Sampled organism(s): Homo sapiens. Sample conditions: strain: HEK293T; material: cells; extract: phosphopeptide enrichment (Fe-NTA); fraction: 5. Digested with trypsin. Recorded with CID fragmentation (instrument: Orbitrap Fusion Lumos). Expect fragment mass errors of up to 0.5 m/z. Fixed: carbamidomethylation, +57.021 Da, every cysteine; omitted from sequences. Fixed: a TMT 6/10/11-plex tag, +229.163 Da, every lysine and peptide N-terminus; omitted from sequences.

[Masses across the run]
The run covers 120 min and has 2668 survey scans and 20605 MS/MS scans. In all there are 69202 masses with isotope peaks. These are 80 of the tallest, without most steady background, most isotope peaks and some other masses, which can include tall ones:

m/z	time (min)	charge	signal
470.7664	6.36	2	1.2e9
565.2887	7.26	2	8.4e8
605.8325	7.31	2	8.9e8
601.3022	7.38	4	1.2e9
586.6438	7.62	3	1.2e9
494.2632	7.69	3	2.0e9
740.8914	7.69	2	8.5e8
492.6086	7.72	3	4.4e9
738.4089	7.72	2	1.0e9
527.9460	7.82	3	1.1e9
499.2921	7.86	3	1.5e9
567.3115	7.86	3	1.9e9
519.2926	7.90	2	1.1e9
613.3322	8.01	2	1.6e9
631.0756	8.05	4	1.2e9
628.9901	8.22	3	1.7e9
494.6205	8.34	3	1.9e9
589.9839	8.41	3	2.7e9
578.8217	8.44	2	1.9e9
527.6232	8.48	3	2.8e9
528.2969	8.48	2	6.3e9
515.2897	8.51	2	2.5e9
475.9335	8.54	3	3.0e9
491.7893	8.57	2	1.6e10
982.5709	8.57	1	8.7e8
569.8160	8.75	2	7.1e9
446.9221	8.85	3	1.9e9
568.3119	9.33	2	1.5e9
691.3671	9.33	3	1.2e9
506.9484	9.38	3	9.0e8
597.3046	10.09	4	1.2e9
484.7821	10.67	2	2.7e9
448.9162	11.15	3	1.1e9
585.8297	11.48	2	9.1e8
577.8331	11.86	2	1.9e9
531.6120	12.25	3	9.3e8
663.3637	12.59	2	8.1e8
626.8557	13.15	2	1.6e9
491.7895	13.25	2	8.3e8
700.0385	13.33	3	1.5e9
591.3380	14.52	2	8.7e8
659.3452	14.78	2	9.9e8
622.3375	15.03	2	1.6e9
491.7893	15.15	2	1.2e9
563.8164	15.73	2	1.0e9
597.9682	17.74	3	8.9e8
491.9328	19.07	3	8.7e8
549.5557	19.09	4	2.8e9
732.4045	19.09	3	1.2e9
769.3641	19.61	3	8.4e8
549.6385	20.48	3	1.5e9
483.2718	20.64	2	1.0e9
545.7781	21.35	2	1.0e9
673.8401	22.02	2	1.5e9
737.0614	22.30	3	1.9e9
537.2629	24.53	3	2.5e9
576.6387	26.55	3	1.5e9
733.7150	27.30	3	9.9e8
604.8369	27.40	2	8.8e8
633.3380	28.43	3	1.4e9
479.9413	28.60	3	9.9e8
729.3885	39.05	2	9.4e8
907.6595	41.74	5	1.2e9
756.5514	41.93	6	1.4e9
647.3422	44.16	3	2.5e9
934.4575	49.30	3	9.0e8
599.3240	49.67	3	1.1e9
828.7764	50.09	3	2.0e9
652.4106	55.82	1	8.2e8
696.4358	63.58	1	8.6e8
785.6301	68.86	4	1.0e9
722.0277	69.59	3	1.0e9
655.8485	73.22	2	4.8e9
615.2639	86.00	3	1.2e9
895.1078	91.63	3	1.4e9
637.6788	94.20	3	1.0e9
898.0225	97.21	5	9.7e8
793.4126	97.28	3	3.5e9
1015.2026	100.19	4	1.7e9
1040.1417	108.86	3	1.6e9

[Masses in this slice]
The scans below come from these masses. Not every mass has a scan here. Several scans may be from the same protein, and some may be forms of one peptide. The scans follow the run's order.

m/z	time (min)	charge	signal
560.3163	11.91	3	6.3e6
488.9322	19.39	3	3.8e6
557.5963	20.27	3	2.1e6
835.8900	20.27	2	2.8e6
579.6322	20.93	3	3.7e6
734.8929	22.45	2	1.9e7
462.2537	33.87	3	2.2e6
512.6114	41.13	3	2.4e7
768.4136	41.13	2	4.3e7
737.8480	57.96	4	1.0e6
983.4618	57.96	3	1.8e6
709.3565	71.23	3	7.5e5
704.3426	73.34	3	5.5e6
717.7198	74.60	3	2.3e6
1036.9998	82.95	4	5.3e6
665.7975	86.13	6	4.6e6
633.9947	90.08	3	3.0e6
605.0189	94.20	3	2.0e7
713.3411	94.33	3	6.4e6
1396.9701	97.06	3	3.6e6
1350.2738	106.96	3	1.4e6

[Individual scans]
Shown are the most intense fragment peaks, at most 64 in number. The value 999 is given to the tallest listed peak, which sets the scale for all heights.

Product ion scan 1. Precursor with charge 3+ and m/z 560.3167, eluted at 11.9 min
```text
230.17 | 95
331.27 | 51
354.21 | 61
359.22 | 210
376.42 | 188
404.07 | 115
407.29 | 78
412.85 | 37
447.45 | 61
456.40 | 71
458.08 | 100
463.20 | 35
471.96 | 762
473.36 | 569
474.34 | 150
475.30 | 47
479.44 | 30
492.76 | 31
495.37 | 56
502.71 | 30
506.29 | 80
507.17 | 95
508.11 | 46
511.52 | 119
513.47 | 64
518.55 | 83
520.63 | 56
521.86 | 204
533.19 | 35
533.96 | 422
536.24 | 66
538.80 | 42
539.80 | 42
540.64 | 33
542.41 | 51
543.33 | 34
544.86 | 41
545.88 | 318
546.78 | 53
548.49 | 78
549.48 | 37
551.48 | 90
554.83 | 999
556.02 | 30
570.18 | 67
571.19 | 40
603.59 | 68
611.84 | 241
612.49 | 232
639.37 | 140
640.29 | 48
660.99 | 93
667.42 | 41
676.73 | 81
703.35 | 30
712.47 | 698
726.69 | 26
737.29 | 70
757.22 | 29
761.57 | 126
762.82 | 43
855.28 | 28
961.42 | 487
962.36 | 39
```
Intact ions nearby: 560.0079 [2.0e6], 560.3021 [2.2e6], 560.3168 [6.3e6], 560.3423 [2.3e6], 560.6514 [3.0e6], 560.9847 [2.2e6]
Ion assignments: [(376.42, "y1"), (473.36, "y2"), (737.29, "y4"), (612.49, "y6²⁺"), (660.99, "y7²⁺"), (359.22, "b1"), (471.96, "b4²⁺"), (542.41, "y3-H3PO4"), (639.37, "y4-H3PO4"), (511.52, "b5-H2O²⁺"), (331.27, "a1"), (474.34, "y2 M+1")]
Possible sequences: {"EPKEPS(ph)PK": "high"}

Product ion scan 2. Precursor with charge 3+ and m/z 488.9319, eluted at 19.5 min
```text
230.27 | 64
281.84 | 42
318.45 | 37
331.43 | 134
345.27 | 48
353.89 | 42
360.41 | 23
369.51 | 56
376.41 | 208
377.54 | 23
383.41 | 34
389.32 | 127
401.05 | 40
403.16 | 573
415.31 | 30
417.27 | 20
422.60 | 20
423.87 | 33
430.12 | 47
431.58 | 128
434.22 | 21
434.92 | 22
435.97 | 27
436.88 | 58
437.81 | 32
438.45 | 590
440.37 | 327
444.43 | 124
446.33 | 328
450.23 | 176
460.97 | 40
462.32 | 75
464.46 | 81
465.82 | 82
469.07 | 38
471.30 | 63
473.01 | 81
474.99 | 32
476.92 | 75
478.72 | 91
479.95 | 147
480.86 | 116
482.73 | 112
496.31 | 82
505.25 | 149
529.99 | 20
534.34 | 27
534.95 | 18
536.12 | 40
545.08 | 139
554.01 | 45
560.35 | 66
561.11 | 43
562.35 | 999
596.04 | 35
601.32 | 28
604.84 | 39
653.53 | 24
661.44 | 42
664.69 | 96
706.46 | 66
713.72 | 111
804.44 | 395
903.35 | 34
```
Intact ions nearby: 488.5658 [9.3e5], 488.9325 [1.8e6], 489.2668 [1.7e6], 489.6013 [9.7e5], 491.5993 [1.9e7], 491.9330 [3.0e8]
Ion assignments: no assignments
Possible sequences: not identified

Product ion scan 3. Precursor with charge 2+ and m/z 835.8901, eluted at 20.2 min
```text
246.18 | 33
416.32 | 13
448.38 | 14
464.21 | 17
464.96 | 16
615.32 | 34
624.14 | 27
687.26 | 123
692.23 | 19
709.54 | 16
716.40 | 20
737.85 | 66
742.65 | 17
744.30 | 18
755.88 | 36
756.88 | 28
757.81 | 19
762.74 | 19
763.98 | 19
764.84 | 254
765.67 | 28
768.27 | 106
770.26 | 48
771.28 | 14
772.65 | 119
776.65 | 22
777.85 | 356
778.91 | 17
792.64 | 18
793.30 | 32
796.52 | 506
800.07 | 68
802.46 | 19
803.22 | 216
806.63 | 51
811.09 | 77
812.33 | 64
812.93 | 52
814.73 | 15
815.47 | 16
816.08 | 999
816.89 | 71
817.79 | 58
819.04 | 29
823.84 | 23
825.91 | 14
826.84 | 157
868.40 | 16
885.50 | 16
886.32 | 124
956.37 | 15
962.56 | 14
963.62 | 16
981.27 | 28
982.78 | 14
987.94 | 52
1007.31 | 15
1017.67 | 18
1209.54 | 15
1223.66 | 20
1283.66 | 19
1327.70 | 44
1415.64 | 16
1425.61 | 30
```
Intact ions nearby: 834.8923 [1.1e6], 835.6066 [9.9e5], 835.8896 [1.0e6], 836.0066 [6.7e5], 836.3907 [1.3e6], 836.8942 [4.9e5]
Ion assignments: [(246.18, "y2"), (687.26, "y7"), (615.32, "b4"), (716.40, "b5"), (1223.66, "b10"), (1425.61, "b12"), (886.32, "b7-H3PO4"), (1327.70, "b12-H3PO4"), (826.84, "parent-H2O²⁺")]
Possible sequences: {"WGAATTS(ph)PAASDAR": "high"}
From: Poly(ADP-ribose) glycohydrolase (PARG, Q86W56)

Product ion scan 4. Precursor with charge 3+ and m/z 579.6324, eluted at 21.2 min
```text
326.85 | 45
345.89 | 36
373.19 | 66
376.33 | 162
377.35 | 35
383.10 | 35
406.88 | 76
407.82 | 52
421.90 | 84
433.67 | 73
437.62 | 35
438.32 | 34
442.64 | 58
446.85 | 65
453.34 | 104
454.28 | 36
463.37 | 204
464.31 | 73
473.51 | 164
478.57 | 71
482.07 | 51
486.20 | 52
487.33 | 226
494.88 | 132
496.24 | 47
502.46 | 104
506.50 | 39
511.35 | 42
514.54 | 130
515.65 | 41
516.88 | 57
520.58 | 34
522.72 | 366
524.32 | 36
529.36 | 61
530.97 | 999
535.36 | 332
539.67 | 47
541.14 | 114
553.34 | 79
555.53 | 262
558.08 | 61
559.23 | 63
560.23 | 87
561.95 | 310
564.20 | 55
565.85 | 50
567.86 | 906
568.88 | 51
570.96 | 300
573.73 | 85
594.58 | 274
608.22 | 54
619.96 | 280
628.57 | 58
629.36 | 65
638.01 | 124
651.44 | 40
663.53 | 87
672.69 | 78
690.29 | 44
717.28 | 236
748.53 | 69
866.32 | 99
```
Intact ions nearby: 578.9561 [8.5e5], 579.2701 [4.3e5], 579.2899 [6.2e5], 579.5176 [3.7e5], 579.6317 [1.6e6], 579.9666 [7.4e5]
Ion assignments: [(376.33, "y1"), (463.37, "y2"), (651.44, "y4"), (524.32, "y8²⁺"), (496.24, "b2"), (690.29, "b4"), (594.58, "b9²⁺"), (638.01, "b10²⁺"), (494.88, "b8-H3PO4²⁺"), (573.73, "parent-H2O³⁺"), (377.35, "y1 M+1"), (464.31, "y2 M+1")]
Possible sequences: {"VS(ph)PPPPSDTSSK": "moderate", "VSPPPPS(ph)DTSSK": "very low"}
The fragments leave the site open.
From: Zinc finger protein SNAI2 (SNAI2, O43623)

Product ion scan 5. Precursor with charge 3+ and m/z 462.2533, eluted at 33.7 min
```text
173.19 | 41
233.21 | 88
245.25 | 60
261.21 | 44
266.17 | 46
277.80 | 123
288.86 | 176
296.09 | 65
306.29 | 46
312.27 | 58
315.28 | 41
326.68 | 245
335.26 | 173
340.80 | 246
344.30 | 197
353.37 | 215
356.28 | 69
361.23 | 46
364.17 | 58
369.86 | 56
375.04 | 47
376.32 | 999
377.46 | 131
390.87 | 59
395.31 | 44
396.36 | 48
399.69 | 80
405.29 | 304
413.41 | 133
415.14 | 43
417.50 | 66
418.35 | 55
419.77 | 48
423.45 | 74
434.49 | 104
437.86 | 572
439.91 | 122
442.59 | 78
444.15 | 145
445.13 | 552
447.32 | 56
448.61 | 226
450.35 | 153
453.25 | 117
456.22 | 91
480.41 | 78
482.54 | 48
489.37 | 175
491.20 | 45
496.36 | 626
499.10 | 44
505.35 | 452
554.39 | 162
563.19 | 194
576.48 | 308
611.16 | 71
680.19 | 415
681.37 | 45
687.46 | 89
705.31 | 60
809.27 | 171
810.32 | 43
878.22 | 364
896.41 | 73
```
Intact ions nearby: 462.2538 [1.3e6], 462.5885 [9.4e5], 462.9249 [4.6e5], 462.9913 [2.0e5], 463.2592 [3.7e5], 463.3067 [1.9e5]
Ion assignments: [(376.32, "y1"), (489.37, "y2"), (576.48, "y3"), (288.86, "y3²⁺"), (705.31, "y4"), (353.37, "y4²⁺"), (680.19, "b4"), (340.80, "b4²⁺"), (809.27, "b5"), (405.29, "b5²⁺"), (896.41, "b6"), (448.61, "b6²⁺"), (505.35, "b7²⁺"), (687.46, "y4-H2O"), (344.30, "y4-H2O²⁺"), (563.19, "b3-H2O"), (356.28, "b5-H3PO4²⁺"), (399.69, "b6-H3PO4²⁺"), (439.91, "b6-H2O²⁺"), (496.36, "b7-H2O²⁺"), (377.46, "y1 M+1"), (681.37, "b4 M+1"), (810.32, "b5 M+1")]
Possible sequences: {"SS(ph)PVESLK": "moderate", "S(ph)SPVESLK": "very low"}
The fragments leave the site open.
From: Eukaryotic translation initiation factor 4E transporter (EIF4ENIF1, Q9NRA8)

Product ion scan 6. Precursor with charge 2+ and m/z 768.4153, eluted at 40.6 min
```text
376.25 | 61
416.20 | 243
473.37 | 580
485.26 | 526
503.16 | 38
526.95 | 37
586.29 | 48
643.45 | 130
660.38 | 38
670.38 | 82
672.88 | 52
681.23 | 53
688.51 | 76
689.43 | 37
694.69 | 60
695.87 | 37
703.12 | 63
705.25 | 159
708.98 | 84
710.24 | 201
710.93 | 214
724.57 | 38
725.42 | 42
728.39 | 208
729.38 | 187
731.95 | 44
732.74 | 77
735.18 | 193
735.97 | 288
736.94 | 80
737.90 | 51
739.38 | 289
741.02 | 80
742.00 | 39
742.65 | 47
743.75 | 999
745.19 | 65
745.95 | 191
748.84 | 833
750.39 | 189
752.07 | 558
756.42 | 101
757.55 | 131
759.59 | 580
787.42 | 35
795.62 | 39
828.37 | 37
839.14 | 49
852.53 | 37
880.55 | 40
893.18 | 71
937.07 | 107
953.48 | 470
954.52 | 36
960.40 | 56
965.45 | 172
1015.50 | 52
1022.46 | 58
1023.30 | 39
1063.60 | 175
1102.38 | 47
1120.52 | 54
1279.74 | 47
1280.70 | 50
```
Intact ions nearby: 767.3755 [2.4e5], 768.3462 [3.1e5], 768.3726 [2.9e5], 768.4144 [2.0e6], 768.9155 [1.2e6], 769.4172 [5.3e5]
Ion assignments: [(376.25, "y1"), (473.37, "y2"), (586.29, "y3"), (643.45, "y4"), (757.55, "y5"), (953.48, "y7"), (1120.52, "y8"), (416.20, "b2"), (1063.60, "b8"), (485.26, "b3-H3PO4"), (681.23, "b5-H3PO4"), (795.62, "b6-H3PO4"), (852.53, "b7-H3PO4"), (965.45, "b8-H3PO4"), (759.59, "parent-H2O²⁺"), (954.52, "y7 M+1")]
Possible sequences: {"ADS(ph)PVNGLPK": "very high"}
From: Cyclin-L2 (CCNL2, Q96S94)

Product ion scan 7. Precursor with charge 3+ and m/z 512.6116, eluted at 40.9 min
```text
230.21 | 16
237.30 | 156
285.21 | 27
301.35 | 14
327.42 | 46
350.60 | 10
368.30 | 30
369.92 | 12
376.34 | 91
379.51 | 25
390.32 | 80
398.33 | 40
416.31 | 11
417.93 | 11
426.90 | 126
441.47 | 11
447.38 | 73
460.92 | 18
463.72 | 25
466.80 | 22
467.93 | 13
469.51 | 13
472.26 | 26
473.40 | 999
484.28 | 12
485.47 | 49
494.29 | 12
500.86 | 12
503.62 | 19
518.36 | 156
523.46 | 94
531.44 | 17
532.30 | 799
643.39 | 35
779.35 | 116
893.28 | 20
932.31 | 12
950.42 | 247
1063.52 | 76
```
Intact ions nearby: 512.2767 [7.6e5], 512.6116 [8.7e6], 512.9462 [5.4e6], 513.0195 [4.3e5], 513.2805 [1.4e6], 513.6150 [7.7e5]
Same neutral mass as scan 6, in a different charge state and at about the same time. Shared peaks include scan 6's b8, y1, y2 and y4.
Ion assignments: [(376.34, "y1"), (473.40, "y2"), (237.30, "y2²⁺"), (643.39, "y4"), (379.51, "y5²⁺"), (779.35, "b5"), (390.32, "b5²⁺"), (893.28, "b6"), (447.38, "b6²⁺"), (950.42, "b7"), (1063.52, "b8"), (532.30, "b8²⁺"), (426.90, "b7-H3PO4²⁺"), (466.80, "b7-H2O²⁺"), (523.46, "b8-H2O²⁺")]
Possible sequences: {"ADS(ph)PVNGLPK": "very high"}
From: Cyclin-L2 (CCNL2, Q96S94)

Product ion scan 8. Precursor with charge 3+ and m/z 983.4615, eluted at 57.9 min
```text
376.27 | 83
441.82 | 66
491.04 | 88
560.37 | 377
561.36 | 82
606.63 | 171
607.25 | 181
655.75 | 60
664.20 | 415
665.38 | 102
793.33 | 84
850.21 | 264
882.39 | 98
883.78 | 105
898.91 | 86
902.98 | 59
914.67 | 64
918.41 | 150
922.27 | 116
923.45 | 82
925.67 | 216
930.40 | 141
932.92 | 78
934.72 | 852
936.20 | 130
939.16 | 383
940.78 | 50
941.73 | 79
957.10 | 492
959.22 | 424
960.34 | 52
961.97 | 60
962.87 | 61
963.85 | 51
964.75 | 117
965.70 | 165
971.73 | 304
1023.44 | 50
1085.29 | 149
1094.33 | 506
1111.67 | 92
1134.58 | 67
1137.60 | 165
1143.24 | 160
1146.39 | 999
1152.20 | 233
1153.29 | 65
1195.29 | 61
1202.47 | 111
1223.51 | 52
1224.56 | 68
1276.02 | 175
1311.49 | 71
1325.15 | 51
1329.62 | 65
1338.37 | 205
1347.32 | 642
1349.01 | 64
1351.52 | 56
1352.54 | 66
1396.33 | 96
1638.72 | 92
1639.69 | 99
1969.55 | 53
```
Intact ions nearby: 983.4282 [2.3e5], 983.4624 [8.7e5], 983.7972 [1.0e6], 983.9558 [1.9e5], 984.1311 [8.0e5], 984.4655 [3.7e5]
Ion assignments: [(376.27, "y1"), (560.37, "y3"), (491.04, "y6²⁺"), (655.75, "y9²⁺"), (898.91, "y14²⁺"), (1143.24, "y18²⁺"), (664.20, "b4"), (793.33, "b5"), (922.27, "b6"), (1023.44, "b7"), (1223.51, "b9"), (1351.52, "b10"), (1638.72, "b13"), (1111.67, "b18²⁺"), (882.39, "y6-H3PO4"), (441.82, "y6-H3PO4²⁺"), (850.21, "y14-H3PO4²⁺"), (914.67, "y15-H3PO4²⁺"), (964.75, "y16-H3PO4²⁺"), (1094.33, "y18-H3PO4²⁺"), (1202.47, "y20-H3PO4²⁺"), (1276.02, "y21-H3PO4²⁺"), (1146.39, "b19-H3PO4²⁺"), (561.36, "y3 M+1"), (665.38, "b4 M+1"), (923.45, "b6 M+1"), (1639.69, "b13 M+1")]
Possible sequences: {"AFTDEETEAQTGEGSWPRS(ph)PSK": "very high"}
From: Dystrophia myotonica WD repeat-containing protein (DMWD, Q09019)

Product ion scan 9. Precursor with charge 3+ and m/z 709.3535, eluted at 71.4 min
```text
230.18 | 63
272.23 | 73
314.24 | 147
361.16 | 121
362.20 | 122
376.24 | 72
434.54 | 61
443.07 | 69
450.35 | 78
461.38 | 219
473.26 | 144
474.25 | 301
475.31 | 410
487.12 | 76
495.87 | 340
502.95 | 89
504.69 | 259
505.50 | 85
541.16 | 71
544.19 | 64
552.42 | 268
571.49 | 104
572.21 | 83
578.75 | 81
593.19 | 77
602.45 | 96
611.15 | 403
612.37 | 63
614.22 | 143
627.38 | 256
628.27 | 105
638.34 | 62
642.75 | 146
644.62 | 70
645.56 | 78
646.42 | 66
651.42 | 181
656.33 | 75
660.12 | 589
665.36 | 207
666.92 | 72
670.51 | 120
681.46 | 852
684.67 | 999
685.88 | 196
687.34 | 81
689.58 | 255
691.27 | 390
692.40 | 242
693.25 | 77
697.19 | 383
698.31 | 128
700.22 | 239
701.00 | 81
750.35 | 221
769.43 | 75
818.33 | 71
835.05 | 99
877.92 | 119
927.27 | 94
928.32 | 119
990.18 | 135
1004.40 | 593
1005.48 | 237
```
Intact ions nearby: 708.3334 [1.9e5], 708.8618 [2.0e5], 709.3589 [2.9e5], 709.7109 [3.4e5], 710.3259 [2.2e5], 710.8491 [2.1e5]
Ion assignments: [(376.24, "y1"), (473.26, "y2"), (627.38, "y4"), (684.67, "y5"), (928.32, "b6"), (578.75, "b8²⁺"), (614.22, "b9²⁺"), (818.33, "b15-H2O²⁺"), (750.35, "b13²⁺ or b14-H3PO4²⁺"), (628.27, "y4 M+1")]
Possible sequences: {"FTS(ph)PADLDASGAGPGPK": "moderate", "FT(ph)SPADLDASGAGPGPK": "very low"}
The fragments leave the site open.
From: Isoform 3 of Guanine nucleotide exchange factor VAV2 (VAV2, P52735-3) (or a close relative)

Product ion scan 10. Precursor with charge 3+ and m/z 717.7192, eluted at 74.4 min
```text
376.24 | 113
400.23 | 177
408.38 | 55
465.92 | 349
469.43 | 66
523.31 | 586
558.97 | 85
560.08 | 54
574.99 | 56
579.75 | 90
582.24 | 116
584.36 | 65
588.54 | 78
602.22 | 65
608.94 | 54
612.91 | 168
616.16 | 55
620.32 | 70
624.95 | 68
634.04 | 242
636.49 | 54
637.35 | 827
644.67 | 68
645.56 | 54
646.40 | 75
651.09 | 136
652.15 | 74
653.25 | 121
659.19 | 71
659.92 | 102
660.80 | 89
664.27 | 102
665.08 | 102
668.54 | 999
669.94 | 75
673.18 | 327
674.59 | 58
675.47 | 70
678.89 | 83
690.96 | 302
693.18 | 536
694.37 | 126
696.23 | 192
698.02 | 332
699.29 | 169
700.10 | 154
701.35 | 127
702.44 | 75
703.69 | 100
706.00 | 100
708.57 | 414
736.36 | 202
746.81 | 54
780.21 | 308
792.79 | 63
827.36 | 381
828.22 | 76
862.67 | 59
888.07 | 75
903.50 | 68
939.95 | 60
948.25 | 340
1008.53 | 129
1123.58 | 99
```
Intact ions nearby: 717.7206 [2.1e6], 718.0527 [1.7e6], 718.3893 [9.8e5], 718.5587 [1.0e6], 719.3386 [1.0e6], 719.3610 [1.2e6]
Ion assignments: [(400.23, "y3"), (408.38, "b3²⁺"), (465.92, "b4²⁺"), (523.31, "b5²⁺"), (579.75, "b6²⁺"), (637.35, "b7²⁺"), (736.36, "b9²⁺"), (469.43, "y4-H3PO4"), (582.24, "y5-H3PO4"), (1008.53, "y9-H3PO4"), (1123.58, "y10-H3PO4"), (827.36, "b11-H3PO4²⁺"), (939.95, "b13-H3PO4²⁺"), (668.54, "b2-H2O or y11²⁺")]
Possible sequences: {"VKEDDLDVVLS(ph)PQR": "very high"}
From: Eukaryotic translation initiation factor 4E transporter (EIF4ENIF1, Q9NRA8)

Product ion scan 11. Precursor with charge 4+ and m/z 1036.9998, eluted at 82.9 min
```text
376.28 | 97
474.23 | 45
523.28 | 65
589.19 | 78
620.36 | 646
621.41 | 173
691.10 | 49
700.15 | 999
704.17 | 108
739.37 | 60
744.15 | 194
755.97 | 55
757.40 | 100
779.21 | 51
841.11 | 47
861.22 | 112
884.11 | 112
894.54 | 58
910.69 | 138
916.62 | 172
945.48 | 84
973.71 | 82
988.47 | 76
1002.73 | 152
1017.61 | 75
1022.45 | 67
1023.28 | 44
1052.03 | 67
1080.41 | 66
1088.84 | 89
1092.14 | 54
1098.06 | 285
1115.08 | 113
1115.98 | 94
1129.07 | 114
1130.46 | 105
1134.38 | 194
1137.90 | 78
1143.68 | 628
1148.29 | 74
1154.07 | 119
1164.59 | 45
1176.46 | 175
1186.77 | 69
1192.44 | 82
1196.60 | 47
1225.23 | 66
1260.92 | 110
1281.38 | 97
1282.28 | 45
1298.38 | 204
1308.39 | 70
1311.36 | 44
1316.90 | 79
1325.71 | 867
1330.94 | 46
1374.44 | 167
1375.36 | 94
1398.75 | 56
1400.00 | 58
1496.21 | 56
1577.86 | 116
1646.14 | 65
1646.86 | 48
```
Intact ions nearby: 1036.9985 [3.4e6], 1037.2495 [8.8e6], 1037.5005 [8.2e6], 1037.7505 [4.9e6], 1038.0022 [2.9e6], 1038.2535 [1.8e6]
Ion assignments: [(376.28, "y1"), (523.28, "y2"), (620.36, "y3"), (757.40, "y4"), (894.54, "y5"), (1398.75, "y9"), (700.15, "y9²⁺"), (1022.45, "y14²⁺"), (474.23, "b2"), (589.19, "b3"), (704.17, "b4"), (744.15, "b9²⁺"), (861.22, "b11²⁺"), (910.69, "b12²⁺"), (1374.44, "b19²⁺"), (1130.46, "b24³⁺"), (739.37, "y4-H2O"), (973.71, "y20-H3PO4³⁺"), (945.48, "b13-H3PO4²⁺"), (1002.73, "b14-H3PO4²⁺"), (1260.92, "b18-H3PO4²⁺"), (1496.21, "b22-H3PO4²⁺"), (1646.14, "b24-H3PO4²⁺"), (1143.68, "b25-H3PO4³⁺"), (916.62, "b19³⁺ or b6"), (1281.38, "y18²⁺ or y19-H3PO4²⁺"), (621.41, "y3 M+1")]
Possible sequences: {"EDDDVIVNKPHVS(ph)DEEEEEPPFYHHPFK": "very high"}
From: Protein SON (SON, P18583)

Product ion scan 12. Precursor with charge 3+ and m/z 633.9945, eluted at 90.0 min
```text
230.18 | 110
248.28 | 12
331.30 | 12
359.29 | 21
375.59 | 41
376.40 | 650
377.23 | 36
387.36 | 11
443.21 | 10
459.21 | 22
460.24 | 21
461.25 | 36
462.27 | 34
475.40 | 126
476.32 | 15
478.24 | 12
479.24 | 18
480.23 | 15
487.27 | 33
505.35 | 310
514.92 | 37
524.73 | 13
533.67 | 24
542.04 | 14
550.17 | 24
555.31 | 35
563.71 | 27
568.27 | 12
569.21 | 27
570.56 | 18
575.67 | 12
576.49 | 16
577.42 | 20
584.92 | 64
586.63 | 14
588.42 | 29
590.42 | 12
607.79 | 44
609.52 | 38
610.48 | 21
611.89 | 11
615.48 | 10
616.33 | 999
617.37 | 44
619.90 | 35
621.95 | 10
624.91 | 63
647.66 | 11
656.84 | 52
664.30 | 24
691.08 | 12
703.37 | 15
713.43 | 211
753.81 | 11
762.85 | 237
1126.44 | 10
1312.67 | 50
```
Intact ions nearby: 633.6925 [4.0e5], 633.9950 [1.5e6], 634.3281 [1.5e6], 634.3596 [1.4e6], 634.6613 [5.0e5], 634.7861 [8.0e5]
Ion assignments: [(376.40, "y1"), (475.40, "y2"), (588.42, "y3"), (563.71, "b8²⁺"), (1312.67, "b10"), (656.84, "b10²⁺"), (713.43, "b11²⁺"), (762.85, "b12²⁺"), (359.29, "y1-NH3"), (514.92, "b8-H3PO4²⁺"), (607.79, "b10-H3PO4²⁺"), (664.30, "b11-H3PO4²⁺"), (377.23, "y1 M+1"), (476.32, "y2 M+1")]
Possible sequences: {"LSLGS(ph)DDEADLVK": "low", "LS(ph)LGSDDEADLVK": "very low"}
The fragments leave the site open.
From: Cortactin-binding protein 2 (CTTNBP2, Q8WZ74)

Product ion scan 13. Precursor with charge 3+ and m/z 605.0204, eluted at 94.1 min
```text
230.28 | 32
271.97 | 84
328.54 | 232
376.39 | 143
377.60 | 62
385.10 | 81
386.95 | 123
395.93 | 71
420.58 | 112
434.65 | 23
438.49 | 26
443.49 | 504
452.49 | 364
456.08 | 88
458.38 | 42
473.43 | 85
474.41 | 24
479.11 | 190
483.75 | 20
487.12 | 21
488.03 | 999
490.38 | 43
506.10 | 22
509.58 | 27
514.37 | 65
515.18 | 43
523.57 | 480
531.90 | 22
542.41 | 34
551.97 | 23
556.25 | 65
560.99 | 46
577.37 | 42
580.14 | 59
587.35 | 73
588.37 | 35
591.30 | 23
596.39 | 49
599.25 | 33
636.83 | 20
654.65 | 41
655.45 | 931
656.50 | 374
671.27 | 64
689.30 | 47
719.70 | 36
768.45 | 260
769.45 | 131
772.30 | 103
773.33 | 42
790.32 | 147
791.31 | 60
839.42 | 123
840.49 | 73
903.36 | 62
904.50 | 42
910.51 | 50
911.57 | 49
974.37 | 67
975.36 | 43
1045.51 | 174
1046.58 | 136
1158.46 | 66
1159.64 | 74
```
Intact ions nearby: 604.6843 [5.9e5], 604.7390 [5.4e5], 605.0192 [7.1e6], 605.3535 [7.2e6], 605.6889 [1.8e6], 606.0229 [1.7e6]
Ion assignments: [(376.39, "y1"), (473.43, "y2"), (542.41, "y3"), (655.45, "y4"), (328.54, "y4²⁺"), (768.45, "y5"), (839.42, "y6"), (420.58, "y6²⁺"), (910.51, "y7"), (456.08, "y7²⁺"), (689.30, "b4"), (790.32, "b5"), (903.36, "b6"), (452.49, "b6²⁺"), (488.03, "b7²⁺"), (1045.51, "b8"), (523.57, "b8²⁺"), (671.27, "b4-H2O"), (772.30, "b5-H2O"), (443.49, "b6-H2O²⁺"), (474.41, "y2 M+1"), (656.50, "y4 M+1"), (769.45, "y5 M+1"), (791.31, "b5 M+1"), (840.49, "y6 M+1"), (904.50, "b6 M+1"), (1046.58, "b8 M+1")]
Possible sequences: {"ESDQTLAALLS(-h2o)PK": "high"}
From: Protein SON (SON, P18583)

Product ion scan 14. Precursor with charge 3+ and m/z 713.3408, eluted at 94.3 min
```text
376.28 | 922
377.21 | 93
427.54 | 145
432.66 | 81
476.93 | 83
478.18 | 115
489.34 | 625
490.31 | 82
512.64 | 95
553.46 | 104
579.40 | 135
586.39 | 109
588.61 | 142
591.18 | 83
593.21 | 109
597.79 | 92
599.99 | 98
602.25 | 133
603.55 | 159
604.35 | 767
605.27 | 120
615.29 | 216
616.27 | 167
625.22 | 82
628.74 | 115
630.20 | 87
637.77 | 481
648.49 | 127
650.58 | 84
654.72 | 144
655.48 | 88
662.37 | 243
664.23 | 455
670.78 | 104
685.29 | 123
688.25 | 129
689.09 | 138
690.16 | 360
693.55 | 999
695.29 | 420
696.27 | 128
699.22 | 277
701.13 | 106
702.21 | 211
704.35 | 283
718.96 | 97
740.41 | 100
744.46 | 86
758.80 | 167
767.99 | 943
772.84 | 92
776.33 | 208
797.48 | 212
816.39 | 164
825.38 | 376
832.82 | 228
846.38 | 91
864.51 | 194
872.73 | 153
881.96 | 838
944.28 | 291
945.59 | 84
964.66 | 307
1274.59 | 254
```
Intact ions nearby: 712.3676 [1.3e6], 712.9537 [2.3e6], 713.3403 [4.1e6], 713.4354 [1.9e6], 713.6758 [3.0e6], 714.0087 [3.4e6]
Ion assignments: [(376.28, "y1"), (489.34, "y2"), (604.35, "y3"), (864.51, "y5"), (597.79, "y9²⁺"), (944.28, "b6"), (602.25, "b9²⁺"), (1274.59, "b10"), (637.77, "b10²⁺"), (767.99, "b12²⁺"), (825.38, "b13²⁺"), (881.96, "b14²⁺"), (586.39, "y3-H2O"), (846.38, "b6-H3PO4"), (553.46, "b9-H3PO4²⁺"), (593.21, "b9-H2O²⁺"), (628.74, "b10-H2O²⁺"), (702.21, "b11-H2O²⁺"), (718.96, "b12-H3PO4²⁺"), (758.80, "b12-H2O²⁺"), (776.33, "b13-H3PO4²⁺"), (816.39, "b13-H2O²⁺"), (832.82, "b14-H3PO4²⁺"), (662.37, "y10²⁺ or b11-H3PO4²⁺"), (377.21, "y1 M+1"), (490.31, "y2 M+1"), (605.27, "y3 M+1")]
Possible sequences: {"S(ph)MGETESGDAFLDLK": "high"}
From: Eukaryotic translation initiation factor 4E transporter (EIF4ENIF1, Q9NRA8)

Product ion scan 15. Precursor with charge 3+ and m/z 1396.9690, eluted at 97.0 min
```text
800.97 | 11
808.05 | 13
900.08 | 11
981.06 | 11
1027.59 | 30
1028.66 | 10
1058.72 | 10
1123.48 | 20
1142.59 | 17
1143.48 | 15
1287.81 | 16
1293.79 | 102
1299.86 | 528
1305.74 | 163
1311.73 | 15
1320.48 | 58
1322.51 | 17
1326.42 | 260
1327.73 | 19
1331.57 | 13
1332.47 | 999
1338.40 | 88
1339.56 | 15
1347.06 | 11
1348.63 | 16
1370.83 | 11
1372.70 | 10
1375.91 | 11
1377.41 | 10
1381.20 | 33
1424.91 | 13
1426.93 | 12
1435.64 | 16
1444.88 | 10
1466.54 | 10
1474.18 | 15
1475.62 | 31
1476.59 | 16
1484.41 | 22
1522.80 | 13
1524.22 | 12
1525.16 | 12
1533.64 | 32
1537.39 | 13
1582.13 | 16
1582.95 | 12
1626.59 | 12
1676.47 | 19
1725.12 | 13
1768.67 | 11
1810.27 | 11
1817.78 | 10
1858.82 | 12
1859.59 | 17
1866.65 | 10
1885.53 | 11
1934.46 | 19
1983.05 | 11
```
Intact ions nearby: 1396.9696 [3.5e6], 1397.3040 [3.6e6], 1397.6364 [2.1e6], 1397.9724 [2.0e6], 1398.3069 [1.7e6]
Ion assignments: no assignments
Possible sequences: no confident match

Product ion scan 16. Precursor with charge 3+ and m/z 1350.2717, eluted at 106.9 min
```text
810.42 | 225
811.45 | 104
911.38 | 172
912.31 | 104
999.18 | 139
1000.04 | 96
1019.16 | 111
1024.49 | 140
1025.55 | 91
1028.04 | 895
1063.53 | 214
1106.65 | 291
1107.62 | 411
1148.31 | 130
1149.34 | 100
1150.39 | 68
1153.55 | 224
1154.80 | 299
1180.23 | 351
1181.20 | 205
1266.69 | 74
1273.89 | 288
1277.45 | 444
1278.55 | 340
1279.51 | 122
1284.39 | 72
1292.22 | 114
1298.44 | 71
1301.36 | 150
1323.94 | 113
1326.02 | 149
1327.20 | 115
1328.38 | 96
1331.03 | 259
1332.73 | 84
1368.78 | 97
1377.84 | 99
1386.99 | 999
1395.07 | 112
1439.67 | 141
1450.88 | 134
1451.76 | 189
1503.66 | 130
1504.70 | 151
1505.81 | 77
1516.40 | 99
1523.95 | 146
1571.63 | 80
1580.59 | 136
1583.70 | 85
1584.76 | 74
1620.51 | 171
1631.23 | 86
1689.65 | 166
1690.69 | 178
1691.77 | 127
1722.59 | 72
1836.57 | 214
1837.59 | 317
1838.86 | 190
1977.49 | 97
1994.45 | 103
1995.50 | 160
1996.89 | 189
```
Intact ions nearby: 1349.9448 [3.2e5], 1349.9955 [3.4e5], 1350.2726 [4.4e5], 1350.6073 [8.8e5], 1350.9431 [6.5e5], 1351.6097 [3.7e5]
Ion assignments: [(810.42, "y5"), (911.38, "y6"), (1024.49, "y7"), (1153.55, "y8"), (1266.69, "y9"), (1583.70, "y12"), (1996.89, "y16"), (999.18, "y16²⁺"), (1106.65, "y19²⁺"), (1180.23, "y20²⁺"), (1450.88, "y24²⁺"), (1148.31, "b7"), (1277.45, "b8"), (1689.65, "b11"), (1292.22, "b21-H3PO4²⁺"), (1503.66, "b10 or b24-H2O²⁺"), (1836.57, "b12 or b30²⁺"), (811.45, "y5 M+1"), (912.31, "y6 M+1"), (1025.55, "y7 M+1"), (1149.34, "b7 M+1"), (1278.55, "b8 M+1"), (1584.76, "y12 M+1"), (1690.69, "b11 M+1")]
Possible sequences: {"NDS(ph)YTEEEPEWFSAGPTSQSETIELTGFDDK picked at isotope +1": "very low", "NDSY(ph)TEEEPEWFSAGPTSQSETIELTGFDDK picked at isotope +1": "very low", "NDSYT(ph)EEEPEWFSAGPTSQSETIELTGFDDK picked at isotope +1": "very low", "NDS(ph)YTEEEPEWFSAGPTSQ(deam)SETIELTGFDDK": "very low"}
From: Eukaryotic translation initiation factor 4E transporter (EIF4ENIF1, Q9NRA8)

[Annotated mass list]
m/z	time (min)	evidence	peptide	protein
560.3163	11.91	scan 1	EPKEPS(ph)PK	-
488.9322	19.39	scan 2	unknown	-
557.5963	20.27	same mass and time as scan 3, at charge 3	WGAATTS(ph)PAASDAR	PARG
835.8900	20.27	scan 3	WGAATTS(ph)PAASDAR	PARG
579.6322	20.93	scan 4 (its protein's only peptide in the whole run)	VS(ph)PPPPSDTSSK (site uncertain)	SNAI2 (rests on one peptide)
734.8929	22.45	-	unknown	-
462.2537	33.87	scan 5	SS(ph)PVESLK (site uncertain)	EIF4ENIF1
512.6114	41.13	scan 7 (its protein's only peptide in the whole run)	ADS(ph)PVNGLPK	CCNL2 (rests on one peptide)
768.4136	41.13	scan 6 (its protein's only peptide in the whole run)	ADS(ph)PVNGLPK	CCNL2 (rests on one peptide)
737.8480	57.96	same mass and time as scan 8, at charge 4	AFTDEETEAQTGEGSWPRS(ph)PSK	DMWD
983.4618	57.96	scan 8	AFTDEETEAQTGEGSWPRS(ph)PSK	DMWD
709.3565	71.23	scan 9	FTS(ph)PADLDASGAGPGPK (site uncertain)	VAV2 (or a close relative)
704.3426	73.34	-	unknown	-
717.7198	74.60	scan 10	VKEDDLDVVLS(ph)PQR	EIF4ENIF1
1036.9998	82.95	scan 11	EDDDVIVNKPHVS(ph)DEEEEEPPFYHHPFK	SON
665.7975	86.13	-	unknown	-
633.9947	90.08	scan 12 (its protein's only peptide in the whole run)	LSLGS(ph)DDEADLVK (site uncertain)	CTTNBP2 (rests on one peptide)
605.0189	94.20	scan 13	ESDQTLAALLS(-h2o)PK	SON
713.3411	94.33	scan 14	S(ph)MGETESGDAFLDLK	EIF4ENIF1
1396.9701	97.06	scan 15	unknown	-
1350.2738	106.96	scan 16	NDS(ph)YTEEEPEWFSAGPTSQSETIELTGFDDK picked at isotope +1 (modification uncertain)	EIF4ENIF1

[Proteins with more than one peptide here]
- Scans 5, 10, 14 and 16: 4 peptides of Eukaryotic translation initiation factor 4E transporter (EIF4ENIF1, Q9NRA8). These scans cover residues 5-19, 77-84, 105-118 and 211-241 of its 985 residues.
- Scans 11 and 13: 2 peptides of Protein SON (SON, P18583). These scans cover residues 1687-1699 and 2117-2144 of its 2426 residues.